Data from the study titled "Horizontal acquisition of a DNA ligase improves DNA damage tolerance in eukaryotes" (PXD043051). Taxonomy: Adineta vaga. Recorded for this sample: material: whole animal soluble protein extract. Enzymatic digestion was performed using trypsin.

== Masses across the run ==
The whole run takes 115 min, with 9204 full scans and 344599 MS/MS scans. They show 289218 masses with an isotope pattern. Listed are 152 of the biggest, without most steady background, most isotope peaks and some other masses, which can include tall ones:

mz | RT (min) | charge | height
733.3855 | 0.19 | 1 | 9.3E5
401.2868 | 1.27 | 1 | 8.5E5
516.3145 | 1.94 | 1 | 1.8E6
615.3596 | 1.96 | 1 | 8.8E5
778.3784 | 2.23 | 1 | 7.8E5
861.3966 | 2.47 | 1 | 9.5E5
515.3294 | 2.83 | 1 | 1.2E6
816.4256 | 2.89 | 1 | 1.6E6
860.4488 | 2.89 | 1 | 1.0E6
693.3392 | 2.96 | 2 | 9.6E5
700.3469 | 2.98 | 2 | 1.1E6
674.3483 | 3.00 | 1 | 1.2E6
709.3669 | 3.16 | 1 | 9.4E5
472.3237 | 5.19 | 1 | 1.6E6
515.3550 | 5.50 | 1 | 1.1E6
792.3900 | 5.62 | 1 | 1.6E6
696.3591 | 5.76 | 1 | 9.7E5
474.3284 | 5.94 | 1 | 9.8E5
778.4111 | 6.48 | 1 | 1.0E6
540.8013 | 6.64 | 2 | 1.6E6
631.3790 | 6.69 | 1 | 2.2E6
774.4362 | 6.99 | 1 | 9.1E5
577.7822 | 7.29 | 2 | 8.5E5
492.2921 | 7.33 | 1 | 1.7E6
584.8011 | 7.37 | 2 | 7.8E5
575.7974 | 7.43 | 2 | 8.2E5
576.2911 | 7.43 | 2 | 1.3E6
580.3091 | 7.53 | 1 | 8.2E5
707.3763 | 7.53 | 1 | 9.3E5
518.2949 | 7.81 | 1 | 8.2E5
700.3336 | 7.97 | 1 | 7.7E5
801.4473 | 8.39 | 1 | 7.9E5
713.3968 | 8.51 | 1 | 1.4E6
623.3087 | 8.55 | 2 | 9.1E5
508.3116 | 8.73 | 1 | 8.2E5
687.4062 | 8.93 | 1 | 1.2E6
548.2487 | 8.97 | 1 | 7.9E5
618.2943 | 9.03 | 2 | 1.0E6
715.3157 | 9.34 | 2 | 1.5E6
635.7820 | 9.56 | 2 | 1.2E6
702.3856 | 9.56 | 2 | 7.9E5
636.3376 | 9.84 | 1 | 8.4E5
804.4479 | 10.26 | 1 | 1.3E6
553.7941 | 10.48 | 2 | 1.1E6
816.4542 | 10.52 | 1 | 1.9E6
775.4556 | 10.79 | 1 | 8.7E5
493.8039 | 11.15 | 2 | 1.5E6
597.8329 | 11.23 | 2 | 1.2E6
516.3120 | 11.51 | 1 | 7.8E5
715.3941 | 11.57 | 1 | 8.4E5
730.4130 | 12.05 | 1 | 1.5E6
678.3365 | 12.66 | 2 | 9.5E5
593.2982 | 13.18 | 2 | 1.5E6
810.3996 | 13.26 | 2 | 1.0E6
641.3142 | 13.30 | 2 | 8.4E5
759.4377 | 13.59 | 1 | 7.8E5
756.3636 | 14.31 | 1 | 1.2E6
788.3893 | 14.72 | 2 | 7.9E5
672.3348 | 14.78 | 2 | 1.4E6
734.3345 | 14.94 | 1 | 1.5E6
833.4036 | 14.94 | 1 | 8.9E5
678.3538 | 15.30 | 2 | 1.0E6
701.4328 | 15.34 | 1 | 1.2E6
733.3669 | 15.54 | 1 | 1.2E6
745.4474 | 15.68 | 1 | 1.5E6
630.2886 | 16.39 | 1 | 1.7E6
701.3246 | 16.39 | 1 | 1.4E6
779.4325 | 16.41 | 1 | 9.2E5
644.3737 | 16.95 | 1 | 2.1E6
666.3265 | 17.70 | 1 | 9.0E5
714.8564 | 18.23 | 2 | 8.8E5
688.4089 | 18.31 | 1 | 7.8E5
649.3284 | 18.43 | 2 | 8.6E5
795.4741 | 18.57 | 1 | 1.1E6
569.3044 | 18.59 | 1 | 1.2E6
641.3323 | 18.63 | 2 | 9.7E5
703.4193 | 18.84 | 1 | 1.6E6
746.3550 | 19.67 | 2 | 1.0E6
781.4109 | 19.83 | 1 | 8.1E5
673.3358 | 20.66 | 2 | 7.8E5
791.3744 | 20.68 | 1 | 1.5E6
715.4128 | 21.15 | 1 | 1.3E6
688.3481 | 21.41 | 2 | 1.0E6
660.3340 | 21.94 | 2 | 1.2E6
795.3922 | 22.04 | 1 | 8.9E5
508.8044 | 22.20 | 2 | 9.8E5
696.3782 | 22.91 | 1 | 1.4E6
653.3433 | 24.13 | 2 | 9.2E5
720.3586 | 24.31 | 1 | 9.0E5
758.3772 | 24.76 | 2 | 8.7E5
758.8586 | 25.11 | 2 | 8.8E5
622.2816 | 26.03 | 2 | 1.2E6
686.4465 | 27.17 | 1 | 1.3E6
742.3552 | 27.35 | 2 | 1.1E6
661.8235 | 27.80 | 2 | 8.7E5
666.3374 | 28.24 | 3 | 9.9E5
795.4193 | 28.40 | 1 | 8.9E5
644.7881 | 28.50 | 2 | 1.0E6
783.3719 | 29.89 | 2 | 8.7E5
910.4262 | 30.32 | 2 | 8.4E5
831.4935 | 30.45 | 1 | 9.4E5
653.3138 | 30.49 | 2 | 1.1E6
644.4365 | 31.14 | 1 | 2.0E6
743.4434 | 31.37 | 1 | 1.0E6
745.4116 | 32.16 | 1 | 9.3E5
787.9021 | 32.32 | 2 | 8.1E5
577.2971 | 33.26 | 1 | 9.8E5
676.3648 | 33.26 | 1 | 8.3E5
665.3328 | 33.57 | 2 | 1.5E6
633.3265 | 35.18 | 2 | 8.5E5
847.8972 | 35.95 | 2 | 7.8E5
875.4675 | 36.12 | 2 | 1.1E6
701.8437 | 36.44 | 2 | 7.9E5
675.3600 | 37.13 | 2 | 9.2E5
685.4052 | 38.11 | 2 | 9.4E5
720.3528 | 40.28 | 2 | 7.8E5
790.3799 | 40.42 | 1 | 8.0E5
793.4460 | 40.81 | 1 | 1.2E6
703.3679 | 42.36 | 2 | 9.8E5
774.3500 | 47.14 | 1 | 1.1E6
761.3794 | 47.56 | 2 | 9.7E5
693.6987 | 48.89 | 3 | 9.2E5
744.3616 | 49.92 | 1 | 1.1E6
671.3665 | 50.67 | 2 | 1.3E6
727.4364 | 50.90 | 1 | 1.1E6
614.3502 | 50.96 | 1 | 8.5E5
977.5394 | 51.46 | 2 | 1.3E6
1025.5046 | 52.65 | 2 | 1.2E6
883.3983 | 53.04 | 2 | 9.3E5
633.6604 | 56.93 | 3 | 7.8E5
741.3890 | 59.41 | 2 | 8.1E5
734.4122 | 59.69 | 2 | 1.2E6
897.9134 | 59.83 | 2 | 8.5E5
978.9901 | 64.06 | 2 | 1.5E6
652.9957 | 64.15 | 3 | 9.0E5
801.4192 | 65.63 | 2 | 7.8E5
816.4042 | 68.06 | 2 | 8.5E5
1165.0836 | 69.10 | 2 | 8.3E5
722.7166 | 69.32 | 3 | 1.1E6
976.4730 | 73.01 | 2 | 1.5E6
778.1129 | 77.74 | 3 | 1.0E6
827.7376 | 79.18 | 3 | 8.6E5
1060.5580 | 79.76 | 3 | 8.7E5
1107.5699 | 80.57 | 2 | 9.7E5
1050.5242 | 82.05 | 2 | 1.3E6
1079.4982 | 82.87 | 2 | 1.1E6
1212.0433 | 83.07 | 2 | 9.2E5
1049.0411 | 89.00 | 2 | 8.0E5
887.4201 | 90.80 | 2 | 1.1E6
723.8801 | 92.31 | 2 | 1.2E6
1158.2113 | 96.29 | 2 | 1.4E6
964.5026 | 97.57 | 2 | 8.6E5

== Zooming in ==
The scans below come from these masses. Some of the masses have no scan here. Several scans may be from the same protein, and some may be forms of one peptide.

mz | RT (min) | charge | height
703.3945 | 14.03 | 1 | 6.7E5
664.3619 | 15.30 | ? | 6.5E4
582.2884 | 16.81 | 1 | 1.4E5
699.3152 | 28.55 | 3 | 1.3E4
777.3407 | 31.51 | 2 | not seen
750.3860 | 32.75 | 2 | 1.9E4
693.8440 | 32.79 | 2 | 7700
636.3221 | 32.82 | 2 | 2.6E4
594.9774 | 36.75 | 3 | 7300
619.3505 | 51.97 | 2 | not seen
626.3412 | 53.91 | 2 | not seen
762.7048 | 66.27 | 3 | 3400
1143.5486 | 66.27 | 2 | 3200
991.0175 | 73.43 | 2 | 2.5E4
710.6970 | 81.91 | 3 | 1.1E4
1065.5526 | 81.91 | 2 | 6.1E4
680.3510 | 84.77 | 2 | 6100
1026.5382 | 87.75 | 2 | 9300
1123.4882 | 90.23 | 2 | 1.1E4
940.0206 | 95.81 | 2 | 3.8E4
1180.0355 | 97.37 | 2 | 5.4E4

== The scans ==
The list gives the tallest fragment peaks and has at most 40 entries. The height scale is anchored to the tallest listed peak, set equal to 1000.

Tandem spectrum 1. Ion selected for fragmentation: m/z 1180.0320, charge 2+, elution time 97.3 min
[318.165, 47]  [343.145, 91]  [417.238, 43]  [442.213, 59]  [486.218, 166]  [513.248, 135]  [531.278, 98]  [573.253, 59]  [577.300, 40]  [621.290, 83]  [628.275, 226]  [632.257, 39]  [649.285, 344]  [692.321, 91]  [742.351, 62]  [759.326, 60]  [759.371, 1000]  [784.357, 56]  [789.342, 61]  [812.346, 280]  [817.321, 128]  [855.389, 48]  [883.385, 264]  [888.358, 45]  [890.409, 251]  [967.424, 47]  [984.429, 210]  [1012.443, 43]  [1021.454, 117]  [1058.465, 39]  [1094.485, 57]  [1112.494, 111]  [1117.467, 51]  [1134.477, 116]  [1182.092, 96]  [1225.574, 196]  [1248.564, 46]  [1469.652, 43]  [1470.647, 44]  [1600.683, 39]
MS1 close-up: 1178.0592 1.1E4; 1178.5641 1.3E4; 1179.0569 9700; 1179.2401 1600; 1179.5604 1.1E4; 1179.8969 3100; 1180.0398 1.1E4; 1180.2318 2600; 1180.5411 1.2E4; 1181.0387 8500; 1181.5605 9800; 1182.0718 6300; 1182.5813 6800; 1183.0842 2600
Identified fragments:
y3+: 318.165
y4+: 417.238
y5+: 531.278
y7+: 759.371
y8+: 890.409
y10+: 1134.477
b4+: 486.218
b5+: 649.285
b6+: 812.346
b7+: 883.385
b8+: 984.429
b9+: 1112.494
b10+: 1225.574
b12+: 1469.652
b13+: 1600.683
y7-NH3+: 742.351
y10-NH3+: 1117.467
b5-NH3+: 632.257
b9-H2O+: 1094.485
a5+: 621.290
a6+: 784.357
a7+: 855.389
internal-PMN: 343.145
internal-PMNV: 442.213
internal-PMNVA: 513.248
internal-PMNVAD: 628.275
b12+ isotope: 1470.647
Possible sequences:
1. DIEQYYATQIDEMPMNVADL [confident]
From: RNA helicase (BJG266_LOCUS37109, A0A818RD10, Adineta steineri)

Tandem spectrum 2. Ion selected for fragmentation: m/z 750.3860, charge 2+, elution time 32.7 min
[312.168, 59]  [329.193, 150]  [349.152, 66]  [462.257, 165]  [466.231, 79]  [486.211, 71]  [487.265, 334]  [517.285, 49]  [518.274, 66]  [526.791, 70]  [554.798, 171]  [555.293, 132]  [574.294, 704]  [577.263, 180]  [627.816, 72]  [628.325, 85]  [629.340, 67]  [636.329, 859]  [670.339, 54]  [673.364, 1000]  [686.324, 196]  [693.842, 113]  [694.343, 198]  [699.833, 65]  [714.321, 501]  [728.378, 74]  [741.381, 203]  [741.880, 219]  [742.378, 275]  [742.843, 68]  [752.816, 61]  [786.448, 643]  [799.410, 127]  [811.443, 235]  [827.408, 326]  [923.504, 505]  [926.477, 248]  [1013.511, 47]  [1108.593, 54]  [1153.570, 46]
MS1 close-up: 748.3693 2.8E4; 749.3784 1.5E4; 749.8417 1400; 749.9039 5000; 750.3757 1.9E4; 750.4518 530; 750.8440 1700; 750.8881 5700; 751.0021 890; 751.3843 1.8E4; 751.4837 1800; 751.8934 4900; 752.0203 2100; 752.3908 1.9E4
Identified fragments:
y3+: 329.193
y5+: 487.265
y6+: 574.294
y7+: 673.364
y8+: 786.448
y9+: 923.504
y9++: 462.257
y11+: 1108.593
y11++: 554.798
y12++: 636.329
y13++: 693.842
b5+: 577.263
b6+: 714.321
b7+: 827.408
b8+: 926.477
b9+: 1013.511
y3-NH3+: 312.168
y10-H2O++: 517.285
y12-NH3++: 627.816
b11-H2O+: 1153.570
a6+: 686.324
a7+: 799.410
parent-H2O++: 741.381
parent-NH3++: 741.880
internal-YGQ: 349.152
internal-YGQH: 486.211
parent-NH3++ isotope: 742.378
Possible sequences:
1. LDYGQHIVSGTPGR [confident]
From: RNA helicase (BJG266_LOCUS37109, A0A818RD10, Adineta steineri)

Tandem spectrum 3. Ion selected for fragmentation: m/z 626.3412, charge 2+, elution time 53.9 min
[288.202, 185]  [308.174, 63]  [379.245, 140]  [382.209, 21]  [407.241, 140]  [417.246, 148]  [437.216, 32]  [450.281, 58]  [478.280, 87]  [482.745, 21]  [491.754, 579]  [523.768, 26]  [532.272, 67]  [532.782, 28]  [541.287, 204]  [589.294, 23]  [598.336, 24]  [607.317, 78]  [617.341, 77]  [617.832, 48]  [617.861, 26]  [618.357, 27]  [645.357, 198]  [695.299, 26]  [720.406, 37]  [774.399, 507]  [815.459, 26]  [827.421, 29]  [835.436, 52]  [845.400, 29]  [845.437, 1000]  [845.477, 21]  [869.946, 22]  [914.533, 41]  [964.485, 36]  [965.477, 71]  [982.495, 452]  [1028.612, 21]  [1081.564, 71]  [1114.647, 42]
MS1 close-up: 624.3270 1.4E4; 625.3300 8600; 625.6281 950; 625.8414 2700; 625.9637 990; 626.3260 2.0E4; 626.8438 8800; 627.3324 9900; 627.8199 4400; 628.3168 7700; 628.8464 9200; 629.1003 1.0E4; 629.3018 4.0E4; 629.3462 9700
Identified fragments:
y2+: 288.202
y3+: 417.246
y4+: 532.272
y5+: 645.357
y7+: 815.459
b3+: 308.174
b4+: 437.216
b6+: 607.317
b7+: 720.406
b8+: 835.436
b9+: 964.485
b9++: 482.745
parent-H2O++: 617.341
parent-NH3++: 617.832
Possible sequences:
1. HGLT(+27.99)VALDELR [probable]
From: Uncharacterized protein (EDS130_LOCUS2202, A0A813PDD4, Adineta ricciae)

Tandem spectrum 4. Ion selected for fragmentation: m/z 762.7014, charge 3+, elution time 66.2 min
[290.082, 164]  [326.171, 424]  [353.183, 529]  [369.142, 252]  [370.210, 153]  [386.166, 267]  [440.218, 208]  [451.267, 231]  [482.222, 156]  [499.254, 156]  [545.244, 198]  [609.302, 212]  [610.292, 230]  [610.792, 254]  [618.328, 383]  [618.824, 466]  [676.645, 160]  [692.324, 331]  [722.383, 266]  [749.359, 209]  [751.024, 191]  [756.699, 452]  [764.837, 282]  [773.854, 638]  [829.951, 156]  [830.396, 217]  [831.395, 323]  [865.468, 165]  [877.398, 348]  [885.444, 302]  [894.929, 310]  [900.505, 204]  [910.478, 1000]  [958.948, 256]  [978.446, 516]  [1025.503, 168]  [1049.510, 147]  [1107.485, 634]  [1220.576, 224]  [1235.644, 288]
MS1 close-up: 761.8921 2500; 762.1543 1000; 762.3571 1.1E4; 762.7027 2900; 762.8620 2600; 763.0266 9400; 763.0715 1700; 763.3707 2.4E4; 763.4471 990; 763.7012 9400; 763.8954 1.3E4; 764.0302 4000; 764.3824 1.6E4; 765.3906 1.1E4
Identified fragments:
y3+: 451.267
y6+: 877.398
y7+: 978.446
y8+: 1107.485
y9+: 1220.576
y9++: 610.792
y10++: 692.324
y11++: 773.854
y12++: 830.396
y14++: 958.948
b3+: 370.210
b4+: 499.254
y8-H2O++: 545.244
b3-NH3+: 353.183
b4-NH3+: 482.222
b5-H2O+: 609.302
b5-NH3+: 610.292
b6-H2O+: 722.383
b7-H2O+: 885.444
parent-H2O+++: 756.699
internal-EC(+57.02): 290.082
internal-QEQ: 386.166
internal-IYY: 440.218
Possible sequences:
1. QLQEQIYYLETEC(+57.02)HYLR [confident]
From: Uncharacterized protein (EDS130_LOCUS2202, A0A813PDD4, Adineta ricciae)

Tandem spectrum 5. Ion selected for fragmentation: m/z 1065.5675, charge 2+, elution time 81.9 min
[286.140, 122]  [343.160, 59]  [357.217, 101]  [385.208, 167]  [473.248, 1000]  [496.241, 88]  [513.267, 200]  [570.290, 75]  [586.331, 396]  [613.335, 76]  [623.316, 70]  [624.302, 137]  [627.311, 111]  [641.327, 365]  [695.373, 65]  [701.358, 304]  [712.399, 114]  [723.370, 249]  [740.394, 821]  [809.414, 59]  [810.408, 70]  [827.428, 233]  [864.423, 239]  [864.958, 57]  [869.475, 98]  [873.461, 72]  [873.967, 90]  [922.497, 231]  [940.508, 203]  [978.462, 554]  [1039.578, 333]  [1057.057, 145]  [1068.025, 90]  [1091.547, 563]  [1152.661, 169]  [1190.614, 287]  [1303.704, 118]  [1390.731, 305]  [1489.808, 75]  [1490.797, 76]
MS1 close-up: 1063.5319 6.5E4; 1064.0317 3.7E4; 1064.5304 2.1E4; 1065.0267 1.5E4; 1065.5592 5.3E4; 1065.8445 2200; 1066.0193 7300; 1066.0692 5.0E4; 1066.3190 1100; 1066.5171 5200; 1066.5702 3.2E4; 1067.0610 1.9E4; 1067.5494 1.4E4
Identified fragments:
y4+: 473.248
y5+: 586.331
y6+: 701.358
y7+: 864.423
y8+: 978.462
y9+: 1091.547
y10+: 1190.614
y11+: 1303.704
y12+: 1390.731
y13+: 1489.808
y15++: 873.461
b3+: 286.140
b4+: 385.208
b5+: 513.267
b6+: 641.327
b7+: 740.394
b8+: 827.428
b9+: 940.508
b10+: 1039.578
b11+: 1152.661
b5-NH3+: 496.241
b6-H2O+: 623.316
b6-NH3+: 624.302
b7-NH3+: 723.370
b8-H2O+: 809.414
b9-H2O+: 922.497
a6+: 613.335
a7+: 712.399
parent-NH3++: 1057.057
internal-DVQ: 343.160
y15++ isotope: 873.967
Possible sequences:
1. GIDVQQVSLVINYDLPNSR [confident]
From: RNA helicase (BJG266_LOCUS37109, A0A818RD10, Adineta steineri)

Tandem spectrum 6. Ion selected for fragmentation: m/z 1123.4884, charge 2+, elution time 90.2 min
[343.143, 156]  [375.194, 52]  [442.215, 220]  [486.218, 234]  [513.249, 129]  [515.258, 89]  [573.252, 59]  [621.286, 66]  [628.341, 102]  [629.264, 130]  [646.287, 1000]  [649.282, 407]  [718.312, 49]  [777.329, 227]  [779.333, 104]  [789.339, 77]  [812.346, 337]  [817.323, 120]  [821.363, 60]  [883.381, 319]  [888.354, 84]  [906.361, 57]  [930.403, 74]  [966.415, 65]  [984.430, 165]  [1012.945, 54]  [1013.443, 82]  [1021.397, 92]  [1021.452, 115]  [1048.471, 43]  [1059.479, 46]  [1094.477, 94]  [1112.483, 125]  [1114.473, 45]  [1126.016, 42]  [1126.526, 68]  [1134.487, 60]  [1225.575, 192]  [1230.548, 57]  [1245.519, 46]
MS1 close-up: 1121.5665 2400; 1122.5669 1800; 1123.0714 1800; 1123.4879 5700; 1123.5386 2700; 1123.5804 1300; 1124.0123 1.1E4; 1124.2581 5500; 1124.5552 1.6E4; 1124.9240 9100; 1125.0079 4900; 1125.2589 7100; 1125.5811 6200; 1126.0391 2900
Against scan 1, the neutral mass is about 113.09 Da lighter. The peaks in common include that scan's b4+, b5+, b6+, b7+, b8+, b9+ and b10+. Moved by the same mass: scan 1's y7+ to 646.287 (y6+ here), y8+ to 777.329 (y7+ here), y10+ to 1021.397 (y9+ here).
Identified fragments:
y6+: 646.287
y7+: 777.329
y8+: 906.361
y9+: 1021.397
y10+: 1134.487
b4+: 486.218
b5+: 649.282
b6+: 812.346
b7+: 883.381
b8+: 984.430
b9+: 1112.483
b10+: 1225.575
y6-NH3+: 629.264
y8-H2O+: 888.354
y11-NH3+: 1245.519
b8-H2O+: 966.415
b9-H2O+: 1094.477
a5+: 621.286
parent-H2O++: 1114.473
internal-PMN: 343.143
internal-PMNV: 442.215
internal-PMNVA: 513.249
Possible sequences:
1. DIEQYYATQIDEMPMNVAD [confident]
From: RNA helicase (BJG266_LOCUS37109, A0A818RD10, Adineta steineri)

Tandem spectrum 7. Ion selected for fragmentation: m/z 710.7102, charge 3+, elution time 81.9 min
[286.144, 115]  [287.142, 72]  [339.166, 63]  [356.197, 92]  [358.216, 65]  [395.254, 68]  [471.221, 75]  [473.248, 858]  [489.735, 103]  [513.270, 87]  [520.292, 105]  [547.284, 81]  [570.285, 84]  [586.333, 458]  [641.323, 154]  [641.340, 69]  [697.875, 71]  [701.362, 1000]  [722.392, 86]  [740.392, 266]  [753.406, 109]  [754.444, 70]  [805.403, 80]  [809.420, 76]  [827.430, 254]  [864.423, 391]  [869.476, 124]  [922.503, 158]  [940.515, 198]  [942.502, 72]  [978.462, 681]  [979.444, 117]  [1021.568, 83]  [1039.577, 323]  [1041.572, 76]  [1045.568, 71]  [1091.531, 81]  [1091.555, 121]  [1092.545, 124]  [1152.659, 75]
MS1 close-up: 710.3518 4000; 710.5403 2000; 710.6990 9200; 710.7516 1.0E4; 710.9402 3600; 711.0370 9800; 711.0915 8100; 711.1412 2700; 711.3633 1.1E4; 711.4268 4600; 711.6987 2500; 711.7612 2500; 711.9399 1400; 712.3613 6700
Same neutral mass as scan 5, in a different charge state and at about the same time. Shared peaks include that scan's b10+, b11+, y4+, y5+, y6+, y7+, y8+ and y9+.
Identified fragments:
y4+: 473.248
y5+: 586.333
y6+: 701.362
y7+: 864.423
y8+: 978.462
y8++: 489.735
y9+: 1091.555
y14++: 809.420
b3+: 286.144
b5+: 513.270
b6+: 641.323
b7+: 740.392
b8+: 827.430
b9+: 940.515
b10+: 1039.577
b11+: 1152.659
b7-H2O+: 722.392
b9-H2O+: 922.503
b10-H2O+: 1021.568
internal-DVQQ: 471.221
Possible sequences:
1. GIDVQQVSLVINYDLPNSR [confident]
From: RNA helicase (BJG266_LOCUS37109, A0A818RD10, Adineta steineri)

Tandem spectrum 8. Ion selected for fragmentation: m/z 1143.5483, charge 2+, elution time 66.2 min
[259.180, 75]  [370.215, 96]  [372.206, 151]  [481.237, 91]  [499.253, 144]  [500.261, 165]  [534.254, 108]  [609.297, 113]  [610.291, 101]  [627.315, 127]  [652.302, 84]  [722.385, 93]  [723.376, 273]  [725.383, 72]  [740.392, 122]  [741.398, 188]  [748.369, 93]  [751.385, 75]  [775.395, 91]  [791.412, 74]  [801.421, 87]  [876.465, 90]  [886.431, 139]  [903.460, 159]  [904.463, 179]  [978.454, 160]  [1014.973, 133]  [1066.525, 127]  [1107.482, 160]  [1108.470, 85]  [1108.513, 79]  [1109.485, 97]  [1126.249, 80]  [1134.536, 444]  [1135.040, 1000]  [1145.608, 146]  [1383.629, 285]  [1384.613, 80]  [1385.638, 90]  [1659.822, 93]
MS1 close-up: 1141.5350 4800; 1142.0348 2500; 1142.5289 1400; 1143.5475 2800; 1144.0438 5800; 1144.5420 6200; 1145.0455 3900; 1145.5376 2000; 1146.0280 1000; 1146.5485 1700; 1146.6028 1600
The same neutral mass as scan 4, in a different charge state and at about the same time. The peaks in common include scan 4's b3+, b4+, y7+ and y8+.
Identified fragments:
y5+: 748.369
y7+: 978.454
y8+: 1107.482
y10+: 1383.629
b3+: 370.215
b4+: 499.253
b5+: 627.315
b6+: 740.392
b7+: 903.460
b8+: 1066.525
b4-H2O+: 481.237
b5-H2O+: 609.297
b5-NH3+: 610.291
b6-H2O+: 722.385
b6-NH3+: 723.376
b7-NH3+: 886.431
parent-H2O++: 1134.536
parent-NH3++: 1135.040
internal-EQIY: 534.254
b7+ isotope: 904.463
Possible sequences:
1. QLQEQIYYLETEC(+57.02)HYLR [confident]
From: Uncharacterized protein (EDS130_LOCUS2202, A0A813PDD4, Adineta ricciae)

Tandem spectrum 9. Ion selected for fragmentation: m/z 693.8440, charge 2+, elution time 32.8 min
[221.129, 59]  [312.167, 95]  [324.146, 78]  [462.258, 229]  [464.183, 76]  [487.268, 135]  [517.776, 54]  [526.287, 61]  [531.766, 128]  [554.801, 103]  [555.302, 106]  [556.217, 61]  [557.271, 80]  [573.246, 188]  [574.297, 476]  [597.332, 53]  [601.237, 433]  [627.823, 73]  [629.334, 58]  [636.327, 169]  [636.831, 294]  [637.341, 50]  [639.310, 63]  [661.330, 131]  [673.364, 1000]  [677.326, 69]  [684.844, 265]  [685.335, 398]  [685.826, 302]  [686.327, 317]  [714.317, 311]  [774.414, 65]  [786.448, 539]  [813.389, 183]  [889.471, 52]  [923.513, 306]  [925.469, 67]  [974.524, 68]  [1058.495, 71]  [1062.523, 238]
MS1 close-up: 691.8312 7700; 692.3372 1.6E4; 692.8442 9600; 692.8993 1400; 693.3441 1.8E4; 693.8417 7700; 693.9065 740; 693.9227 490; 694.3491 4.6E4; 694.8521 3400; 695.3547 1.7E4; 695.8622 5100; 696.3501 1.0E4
Relative to scan 2, this peptide measures about 113.08 Da lighter. Shared peaks include scan 2's y5+, y6+, y7+, y8+, y9+, y9++, y11++ and y12++. Moved by the same mass: that scan's b5+ to 464.183 (b4+ here), b6+ to 601.237 (b5+ here), b7+ to 714.317 (b6+ here), b8+ to 813.389 (b7+ here).
Identified fragments:
y5+: 487.268
y6+: 574.297
y7+: 673.364
y8+: 786.448
y9+: 923.513
y9++: 462.258
y10++: 526.287
y11++: 554.801
y12++: 636.327
b4+: 464.183
b5+: 601.237
b6+: 714.317
b7+: 813.389
b10+: 1058.495
y3-NH3+: 312.167
y6-NH3+: 557.271
y10-NH3++: 517.776
y12-NH3++: 627.823
a5+: 573.246
a6+: 686.327
parent-H2O++: 684.844
parent-NH3++: 685.335
y11++ isotope: 555.302
Possible sequences:
1. DYGQHIVSGTPGR [confident]
From: RNA helicase (BJG266_LOCUS37109, A0A818RD10, Adineta steineri)

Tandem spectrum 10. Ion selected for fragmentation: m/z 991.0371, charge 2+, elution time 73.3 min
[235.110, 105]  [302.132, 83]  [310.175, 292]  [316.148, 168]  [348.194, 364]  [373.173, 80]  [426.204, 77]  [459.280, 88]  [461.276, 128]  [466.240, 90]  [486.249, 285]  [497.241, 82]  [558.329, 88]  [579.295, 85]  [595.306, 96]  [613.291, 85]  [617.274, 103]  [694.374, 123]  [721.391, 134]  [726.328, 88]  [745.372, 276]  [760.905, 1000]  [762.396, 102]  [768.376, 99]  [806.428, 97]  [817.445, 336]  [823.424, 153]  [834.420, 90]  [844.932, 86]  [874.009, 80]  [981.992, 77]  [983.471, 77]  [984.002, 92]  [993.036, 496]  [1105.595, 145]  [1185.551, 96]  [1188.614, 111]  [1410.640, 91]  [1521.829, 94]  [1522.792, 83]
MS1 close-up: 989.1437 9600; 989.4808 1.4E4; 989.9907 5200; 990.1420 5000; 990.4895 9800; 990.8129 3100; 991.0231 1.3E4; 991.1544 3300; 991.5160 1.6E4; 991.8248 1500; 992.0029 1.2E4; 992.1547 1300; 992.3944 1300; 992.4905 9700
Identified fragments:
y5+: 579.295
y7+: 806.428
y14++: 760.905
y15++: 817.445
b2+: 235.110
b3+: 348.194
b4+: 461.276
b5+: 558.329
b6+: 721.391
Possible sequences:
1. AYILPYGVNAIQVTTTEK [probable]
From: ER membrane protein complex subunit 1 (XAT740_LOCUS46368, A0A815ZUD0, Adineta ricciae)

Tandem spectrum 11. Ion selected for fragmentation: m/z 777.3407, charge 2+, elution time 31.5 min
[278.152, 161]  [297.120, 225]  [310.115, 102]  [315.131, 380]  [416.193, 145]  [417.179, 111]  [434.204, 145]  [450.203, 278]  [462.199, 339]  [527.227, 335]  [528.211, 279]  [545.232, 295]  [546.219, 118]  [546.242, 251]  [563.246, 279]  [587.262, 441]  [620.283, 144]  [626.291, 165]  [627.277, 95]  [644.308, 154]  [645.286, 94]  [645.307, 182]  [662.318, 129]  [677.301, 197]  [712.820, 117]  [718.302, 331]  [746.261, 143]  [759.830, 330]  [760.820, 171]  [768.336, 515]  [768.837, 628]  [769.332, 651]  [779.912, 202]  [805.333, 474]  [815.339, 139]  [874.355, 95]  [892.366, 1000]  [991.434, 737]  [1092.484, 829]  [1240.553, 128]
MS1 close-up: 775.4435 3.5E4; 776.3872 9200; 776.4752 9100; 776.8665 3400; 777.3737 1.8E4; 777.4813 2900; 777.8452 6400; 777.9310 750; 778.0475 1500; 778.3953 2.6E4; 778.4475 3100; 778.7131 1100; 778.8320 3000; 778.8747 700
Identified fragments:
y2+: 278.152
y4+: 450.203
y5+: 587.262
y6+: 718.302
y7+: 805.333
y8+: 892.366
y9+: 991.434
y10+: 1092.484
y11++: 620.283
y12++: 677.301
y13++: 712.820
b3+: 315.131
b4+: 462.199
b5+: 563.246
b6+: 662.318
y8-H2O+: 874.355
b3-H2O+: 297.120
b5-H2O+: 545.232
b5-NH3+: 546.219
b6-H2O+: 644.308
b6-NH3+: 645.286
a4+: 434.204
parent-H2O++: 768.336
internal-HGD: 310.115
parent-H2O++ isotope: 768.837
Possible sequences:
1. EANFTVSSMHGDMK [confident]
From: RNA helicase (BJG266_LOCUS37109, A0A818RD10, Adineta steineri)

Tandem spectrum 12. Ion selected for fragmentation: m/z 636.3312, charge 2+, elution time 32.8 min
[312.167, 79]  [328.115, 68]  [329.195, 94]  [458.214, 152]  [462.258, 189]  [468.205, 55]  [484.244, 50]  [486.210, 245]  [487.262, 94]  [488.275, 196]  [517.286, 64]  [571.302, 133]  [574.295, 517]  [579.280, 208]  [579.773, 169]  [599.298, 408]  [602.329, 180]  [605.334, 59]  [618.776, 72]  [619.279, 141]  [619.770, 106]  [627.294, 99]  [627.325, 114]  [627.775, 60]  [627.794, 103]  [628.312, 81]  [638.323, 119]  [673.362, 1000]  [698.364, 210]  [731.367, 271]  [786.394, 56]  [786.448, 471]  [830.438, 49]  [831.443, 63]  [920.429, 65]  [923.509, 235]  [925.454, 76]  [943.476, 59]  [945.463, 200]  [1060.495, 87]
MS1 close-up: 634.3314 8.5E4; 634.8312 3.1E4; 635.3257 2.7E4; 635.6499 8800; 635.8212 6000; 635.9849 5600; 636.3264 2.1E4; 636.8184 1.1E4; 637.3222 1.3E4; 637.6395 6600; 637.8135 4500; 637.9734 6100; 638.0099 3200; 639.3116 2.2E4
Against scan 9, the neutral mass is about 115.03 Da lighter. Recurring here: that scan's y5+, y6+, y7+, y8+, y9+ and y9++. Moved by the same mass: that scan's b5+ to 486.210 (b4+ here), b6+ to 599.298 (b5+ here), b7+ to 698.364 (b6+ here), b10+ to 943.476 (b9+ here).
Identified fragments:
y3+: 329.195
y5+: 487.262
y6+: 574.295
y7+: 673.362
y8+: 786.448
y9+: 923.509
y9++: 462.258
b4+: 486.210
b5+: 599.298
b6+: 698.364
b9+: 943.476
y3-NH3+: 312.167
y10-H2O++: 517.286
b4-H2O+: 468.205
b9-H2O+: 925.454
a4+: 458.214
a5+: 571.302
parent-H2O++: 627.325
Possible sequences:
1. YGQHIVSGTPGR [confident]
From: RNA helicase (BJG266_LOCUS37109, A0A818RD10, Adineta steineri)

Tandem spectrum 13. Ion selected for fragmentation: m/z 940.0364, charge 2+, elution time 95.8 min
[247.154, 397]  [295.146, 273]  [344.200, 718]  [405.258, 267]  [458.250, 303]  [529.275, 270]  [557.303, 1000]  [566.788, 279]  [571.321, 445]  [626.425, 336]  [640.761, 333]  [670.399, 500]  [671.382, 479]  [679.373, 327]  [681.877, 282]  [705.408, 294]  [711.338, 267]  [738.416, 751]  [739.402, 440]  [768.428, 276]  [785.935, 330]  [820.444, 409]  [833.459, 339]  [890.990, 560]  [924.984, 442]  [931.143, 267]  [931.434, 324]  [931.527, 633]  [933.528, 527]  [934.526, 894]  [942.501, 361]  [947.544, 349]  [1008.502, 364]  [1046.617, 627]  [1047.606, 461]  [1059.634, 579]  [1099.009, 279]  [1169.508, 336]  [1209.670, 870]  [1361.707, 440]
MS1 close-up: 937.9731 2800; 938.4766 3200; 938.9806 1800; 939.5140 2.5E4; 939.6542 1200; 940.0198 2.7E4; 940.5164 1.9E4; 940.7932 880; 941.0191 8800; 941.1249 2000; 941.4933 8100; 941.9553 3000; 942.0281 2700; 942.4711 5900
Identified fragments:
y7+: 705.408
y8+: 820.444
y9+: 933.528
y10+: 1046.617
y11+: 1209.670
y14++: 768.428
b3+: 344.200
b5+: 557.303
b6+: 670.399
b7+: 833.459
b9+: 1059.634
parent-NH3++: 931.527
Possible sequences:
1. VPFVNIYLLDTVTGSLK [probable]
From: a variant or close relative of ER membrane protein complex subunit 1 (XAT740_LOCUS46368, A0A815ZUD0, Adineta ricciae)

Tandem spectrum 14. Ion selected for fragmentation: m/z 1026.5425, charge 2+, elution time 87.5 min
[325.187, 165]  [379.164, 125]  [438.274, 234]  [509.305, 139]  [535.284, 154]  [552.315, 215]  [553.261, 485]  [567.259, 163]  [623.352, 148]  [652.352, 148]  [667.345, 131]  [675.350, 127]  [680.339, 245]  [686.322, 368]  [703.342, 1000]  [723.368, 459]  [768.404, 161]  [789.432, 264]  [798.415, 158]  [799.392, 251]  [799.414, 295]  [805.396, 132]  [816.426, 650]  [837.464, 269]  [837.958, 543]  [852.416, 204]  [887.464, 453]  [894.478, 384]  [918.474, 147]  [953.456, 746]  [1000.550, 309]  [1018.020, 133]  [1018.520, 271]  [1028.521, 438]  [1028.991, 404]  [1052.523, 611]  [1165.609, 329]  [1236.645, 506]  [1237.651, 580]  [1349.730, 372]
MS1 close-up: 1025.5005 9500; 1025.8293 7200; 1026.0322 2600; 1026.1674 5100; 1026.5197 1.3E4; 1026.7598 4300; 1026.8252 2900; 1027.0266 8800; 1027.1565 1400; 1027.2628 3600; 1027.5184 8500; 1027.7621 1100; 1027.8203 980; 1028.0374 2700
Identified fragments: nothing assigned
Possible sequences: no confident match

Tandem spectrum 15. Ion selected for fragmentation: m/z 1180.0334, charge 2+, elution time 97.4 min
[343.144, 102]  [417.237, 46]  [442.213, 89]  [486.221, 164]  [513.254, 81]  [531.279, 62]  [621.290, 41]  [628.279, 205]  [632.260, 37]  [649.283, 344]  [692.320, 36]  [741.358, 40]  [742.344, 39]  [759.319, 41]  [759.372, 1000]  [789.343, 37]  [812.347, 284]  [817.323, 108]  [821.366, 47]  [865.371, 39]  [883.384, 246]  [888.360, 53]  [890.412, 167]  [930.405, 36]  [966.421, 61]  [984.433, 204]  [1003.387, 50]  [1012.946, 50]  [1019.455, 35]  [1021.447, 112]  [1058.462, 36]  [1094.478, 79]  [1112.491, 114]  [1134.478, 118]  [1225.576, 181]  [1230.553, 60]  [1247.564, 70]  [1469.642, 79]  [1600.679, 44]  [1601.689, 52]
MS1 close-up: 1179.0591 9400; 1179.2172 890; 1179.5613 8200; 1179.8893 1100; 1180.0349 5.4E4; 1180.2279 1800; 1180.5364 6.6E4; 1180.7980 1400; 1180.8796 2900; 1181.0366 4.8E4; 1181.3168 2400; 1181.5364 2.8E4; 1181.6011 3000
The same precursor as scan 1 and at about the same time. The peaks in common include scan 1's b10+, b12+, b13+, y4+, y5+, y7+, y8+ and y10+.
Identified fragments:
y4+: 417.237
y5+: 531.279
y7+: 759.372
y8+: 890.412
y9+: 1019.455
y10+: 1134.478
y11+: 1247.564
b4+: 486.221
b5+: 649.283
b6+: 812.347
b7+: 883.384
b8+: 984.433
b9+: 1112.491
b10+: 1225.576
b12+: 1469.642
b13+: 1600.679
y7-H2O+: 741.358
y7-NH3+: 742.344
b5-NH3+: 632.260
b7-H2O+: 865.371
b8-H2O+: 966.421
b9-H2O+: 1094.478
a5+: 621.290
internal-PMN: 343.144
internal-PMNV: 442.213
internal-PMNVAD: 628.279
b13+ isotope: 1601.689
Possible sequences:
1. DIEQYYATQIDEMPMNVADL [confident]
From: RNA helicase (BJG266_LOCUS37109, A0A818RD10, Adineta steineri)

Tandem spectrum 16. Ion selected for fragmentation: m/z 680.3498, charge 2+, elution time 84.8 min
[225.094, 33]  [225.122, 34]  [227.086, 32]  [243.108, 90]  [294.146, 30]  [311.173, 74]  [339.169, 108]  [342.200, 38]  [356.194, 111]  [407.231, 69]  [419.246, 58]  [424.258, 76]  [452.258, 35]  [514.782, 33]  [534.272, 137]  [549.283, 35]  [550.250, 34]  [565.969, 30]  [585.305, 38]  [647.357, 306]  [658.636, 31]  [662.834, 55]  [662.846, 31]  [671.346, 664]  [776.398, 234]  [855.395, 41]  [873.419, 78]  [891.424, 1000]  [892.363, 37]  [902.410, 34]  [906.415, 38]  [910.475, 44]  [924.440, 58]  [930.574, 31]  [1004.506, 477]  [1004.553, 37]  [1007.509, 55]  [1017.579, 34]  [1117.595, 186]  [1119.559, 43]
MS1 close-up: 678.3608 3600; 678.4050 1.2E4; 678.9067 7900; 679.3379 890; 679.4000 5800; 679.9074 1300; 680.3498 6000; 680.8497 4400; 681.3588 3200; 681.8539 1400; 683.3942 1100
Identified fragments:
y3+: 419.246
y4+: 534.272
y5+: 647.357
y6+: 776.398
y7+: 891.424
y8+: 1004.506
y9+: 1117.595
b2+: 243.108
b3+: 356.194
y7-H2O+: 873.419
b3-NH3+: 339.169
b8-NH3+: 924.440
parent-H2O++: 671.346
internal-LLD: 342.200
Possible sequences:
1. QNLLDELDMLR [confident]
From: Uncharacterized protein (EDS130_LOCUS2202, A0A813PDD4, Adineta ricciae)

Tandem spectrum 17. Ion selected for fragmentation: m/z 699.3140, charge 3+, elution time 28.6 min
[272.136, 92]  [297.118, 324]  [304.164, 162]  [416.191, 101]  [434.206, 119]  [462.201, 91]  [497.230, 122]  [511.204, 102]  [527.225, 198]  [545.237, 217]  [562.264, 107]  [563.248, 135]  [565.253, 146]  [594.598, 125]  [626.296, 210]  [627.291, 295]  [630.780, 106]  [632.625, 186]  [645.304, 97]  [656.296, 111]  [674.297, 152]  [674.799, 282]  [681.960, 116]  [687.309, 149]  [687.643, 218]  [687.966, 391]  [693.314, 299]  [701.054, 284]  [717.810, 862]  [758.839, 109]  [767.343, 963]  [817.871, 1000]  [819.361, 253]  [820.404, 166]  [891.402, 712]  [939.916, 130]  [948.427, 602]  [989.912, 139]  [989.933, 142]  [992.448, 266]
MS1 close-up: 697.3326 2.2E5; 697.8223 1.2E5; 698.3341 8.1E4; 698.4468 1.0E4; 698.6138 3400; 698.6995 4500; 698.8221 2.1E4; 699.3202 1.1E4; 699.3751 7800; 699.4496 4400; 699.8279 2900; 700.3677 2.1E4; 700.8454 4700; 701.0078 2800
Against scan 11, the neutral mass is about 542.25 Da heavier. Recurring here: that scan's b4+ and b5+. Moved by the same mass, divided by the ion's charge: that scan's y2+ to 820.404 (y6+ here), y4+ to 992.448 (y8+ here), y11++ to 891.402 (y15++ here), y12++ to 948.427 (y16++ here).
Identified fragments:
y2+: 304.164
y6+: 820.404
y8+: 992.448
y9++: 565.253
y10++: 630.780
y11++: 674.297
y12++: 717.810
y13++: 767.343
y14++: 817.871
y15++: 891.402
y16++: 948.427
y16+++: 632.625
y17+++: 656.296
b4+: 462.201
b5+: 563.248
y13-NH3++: 758.839
y16-NH3++: 939.916
b3-H2O+: 297.118
b5-H2O+: 545.237
b8-NH3+: 819.361
a4+: 434.206
parent-H2O+++: 693.314
Possible sequences:
1. EANFTVSSMHGDMKQEER [confident]
From: RNA helicase (BJG266_LOCUS37109, A0A818RD10, Adineta steineri)

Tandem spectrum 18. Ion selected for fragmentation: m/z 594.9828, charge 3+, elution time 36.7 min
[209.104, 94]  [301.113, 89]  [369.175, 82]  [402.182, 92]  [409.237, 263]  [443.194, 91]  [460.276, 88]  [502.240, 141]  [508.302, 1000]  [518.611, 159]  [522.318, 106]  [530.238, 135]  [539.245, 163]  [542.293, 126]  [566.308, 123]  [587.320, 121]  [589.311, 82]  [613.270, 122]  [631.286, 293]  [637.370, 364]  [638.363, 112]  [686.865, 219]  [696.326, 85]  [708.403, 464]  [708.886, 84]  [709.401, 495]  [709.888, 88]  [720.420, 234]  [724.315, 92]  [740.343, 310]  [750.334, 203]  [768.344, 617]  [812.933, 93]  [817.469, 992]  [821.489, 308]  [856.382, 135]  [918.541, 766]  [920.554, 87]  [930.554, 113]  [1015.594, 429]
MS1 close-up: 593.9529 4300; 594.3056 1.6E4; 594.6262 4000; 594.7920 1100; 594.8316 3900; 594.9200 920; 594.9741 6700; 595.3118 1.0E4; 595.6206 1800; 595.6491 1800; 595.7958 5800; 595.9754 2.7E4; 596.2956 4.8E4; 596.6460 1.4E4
Identified fragments:
y5+: 637.370
y6+: 708.403
y7+: 821.489
y8+: 918.541
y9+: 1015.594
y9++: 508.302
y12++: 708.886
y13+++: 518.611
y14++: 812.933
y14+++: 542.293
b5+: 530.238
b6+: 631.286
b7+: 768.344
b6-H2O+: 613.270
b7-H2O+: 750.334
a5+: 502.240
a7+: 740.343
parent-NH3+++: 589.311
internal-AH: 209.104
Possible sequences:
1. SAAHYTHPPLASIVYR [confident]
From: ER membrane protein complex subunit 1 (XAT740_LOCUS46368, A0A815ZUD0, Adineta ricciae)
Likely interfering peptide: ANDIAQNELPPTHPIR, 3+, precursor 595.98. Ions: b3+ 301.113, y4+ 522.318, y6+ 720.420, y7+ 817.469, b8+ 856.382, y8+ 930.554

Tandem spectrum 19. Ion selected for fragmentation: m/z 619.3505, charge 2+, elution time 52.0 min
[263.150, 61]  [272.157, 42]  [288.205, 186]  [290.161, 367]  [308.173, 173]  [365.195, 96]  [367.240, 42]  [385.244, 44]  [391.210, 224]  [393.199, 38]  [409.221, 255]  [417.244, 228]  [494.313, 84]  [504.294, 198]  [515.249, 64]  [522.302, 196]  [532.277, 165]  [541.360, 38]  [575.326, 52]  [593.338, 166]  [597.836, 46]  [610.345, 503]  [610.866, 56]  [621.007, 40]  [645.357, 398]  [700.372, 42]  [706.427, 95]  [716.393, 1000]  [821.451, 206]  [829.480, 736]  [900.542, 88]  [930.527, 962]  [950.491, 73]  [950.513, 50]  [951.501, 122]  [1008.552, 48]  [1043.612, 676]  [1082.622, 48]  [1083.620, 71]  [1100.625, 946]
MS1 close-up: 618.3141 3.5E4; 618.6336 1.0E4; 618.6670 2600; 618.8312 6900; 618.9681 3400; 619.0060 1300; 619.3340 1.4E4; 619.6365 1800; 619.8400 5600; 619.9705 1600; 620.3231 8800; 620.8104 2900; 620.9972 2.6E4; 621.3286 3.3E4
Identified fragments: nothing assigned
Possible sequences: no confident match

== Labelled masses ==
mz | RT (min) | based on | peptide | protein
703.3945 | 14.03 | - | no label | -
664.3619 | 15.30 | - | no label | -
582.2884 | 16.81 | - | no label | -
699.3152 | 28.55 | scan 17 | EANFTVSSMHGDMKQEER | RNA helicase (A0A818RD10)
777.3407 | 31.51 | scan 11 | EANFTVSSMHGDMK | RNA helicase (A0A818RD10)
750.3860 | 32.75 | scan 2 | LDYGQHIVSGTPGR | RNA helicase (A0A818RD10)
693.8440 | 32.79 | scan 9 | DYGQHIVSGTPGR | RNA helicase (A0A818RD10)
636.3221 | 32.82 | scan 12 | YGQHIVSGTPGR | RNA helicase (A0A818RD10)
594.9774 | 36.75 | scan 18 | SAAHYTHPPLASIVYR | ER membrane protein complex subunit 1 (A0A815ZUD0)
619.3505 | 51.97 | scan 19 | no label | -
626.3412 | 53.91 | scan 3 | HGLT(+27.99)VALDELR | Uncharacterized protein (A0A813PDD4)
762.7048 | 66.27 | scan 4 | QLQEQIYYLETEC(+57.02)HYLR | Uncharacterized protein (A0A813PDD4)
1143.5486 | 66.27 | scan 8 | QLQEQIYYLETEC(+57.02)HYLR | Uncharacterized protein (A0A813PDD4)
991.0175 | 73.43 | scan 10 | AYILPYGVNAIQVTTTEK | ER membrane protein complex subunit 1 (A0A815ZUD0)
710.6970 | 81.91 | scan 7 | GIDVQQVSLVINYDLPNSR | RNA helicase (A0A818RD10)
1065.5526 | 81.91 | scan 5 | GIDVQQVSLVINYDLPNSR | RNA helicase (A0A818RD10)
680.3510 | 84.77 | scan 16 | QNLLDELDMLR | Uncharacterized protein (A0A813PDD4)
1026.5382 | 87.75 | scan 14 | no label | -
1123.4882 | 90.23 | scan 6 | DIEQYYATQIDEMPMNVAD | RNA helicase (A0A818RD10)
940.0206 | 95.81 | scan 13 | VPFVNIYLLDTVTGSLK | a variant or close relative of ER membrane protein complex subunit 1 (A0A815ZUD0)
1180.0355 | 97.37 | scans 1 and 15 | DIEQYYATQIDEMPMNVADL | RNA helicase (A0A818RD10)

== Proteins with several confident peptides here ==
- Scans 1, 2, 5, 6, 7, 9, 11, 12, 15 and 17: 8 peptides of RNA helicase (BJG266_LOCUS37109, A0A818RD10, Adineta steineri). These scans cover residues 151-164, 297-314, 338-356 and 389-408 of its 409 residues.
- Scans 3, 4, 8 and 16: 3 peptides of Uncharacterized protein (EDS130_LOCUS2202, A0A813PDD4, Adineta ricciae). These scans cover residues 69-85, 133-143 and 151-161 of its 495 residues.
- Scans 10, 13 and 18: 3 peptides of ER membrane protein complex subunit 1 (XAT740_LOCUS46368, A0A815ZUD0, Adineta ricciae) or of its close relatives.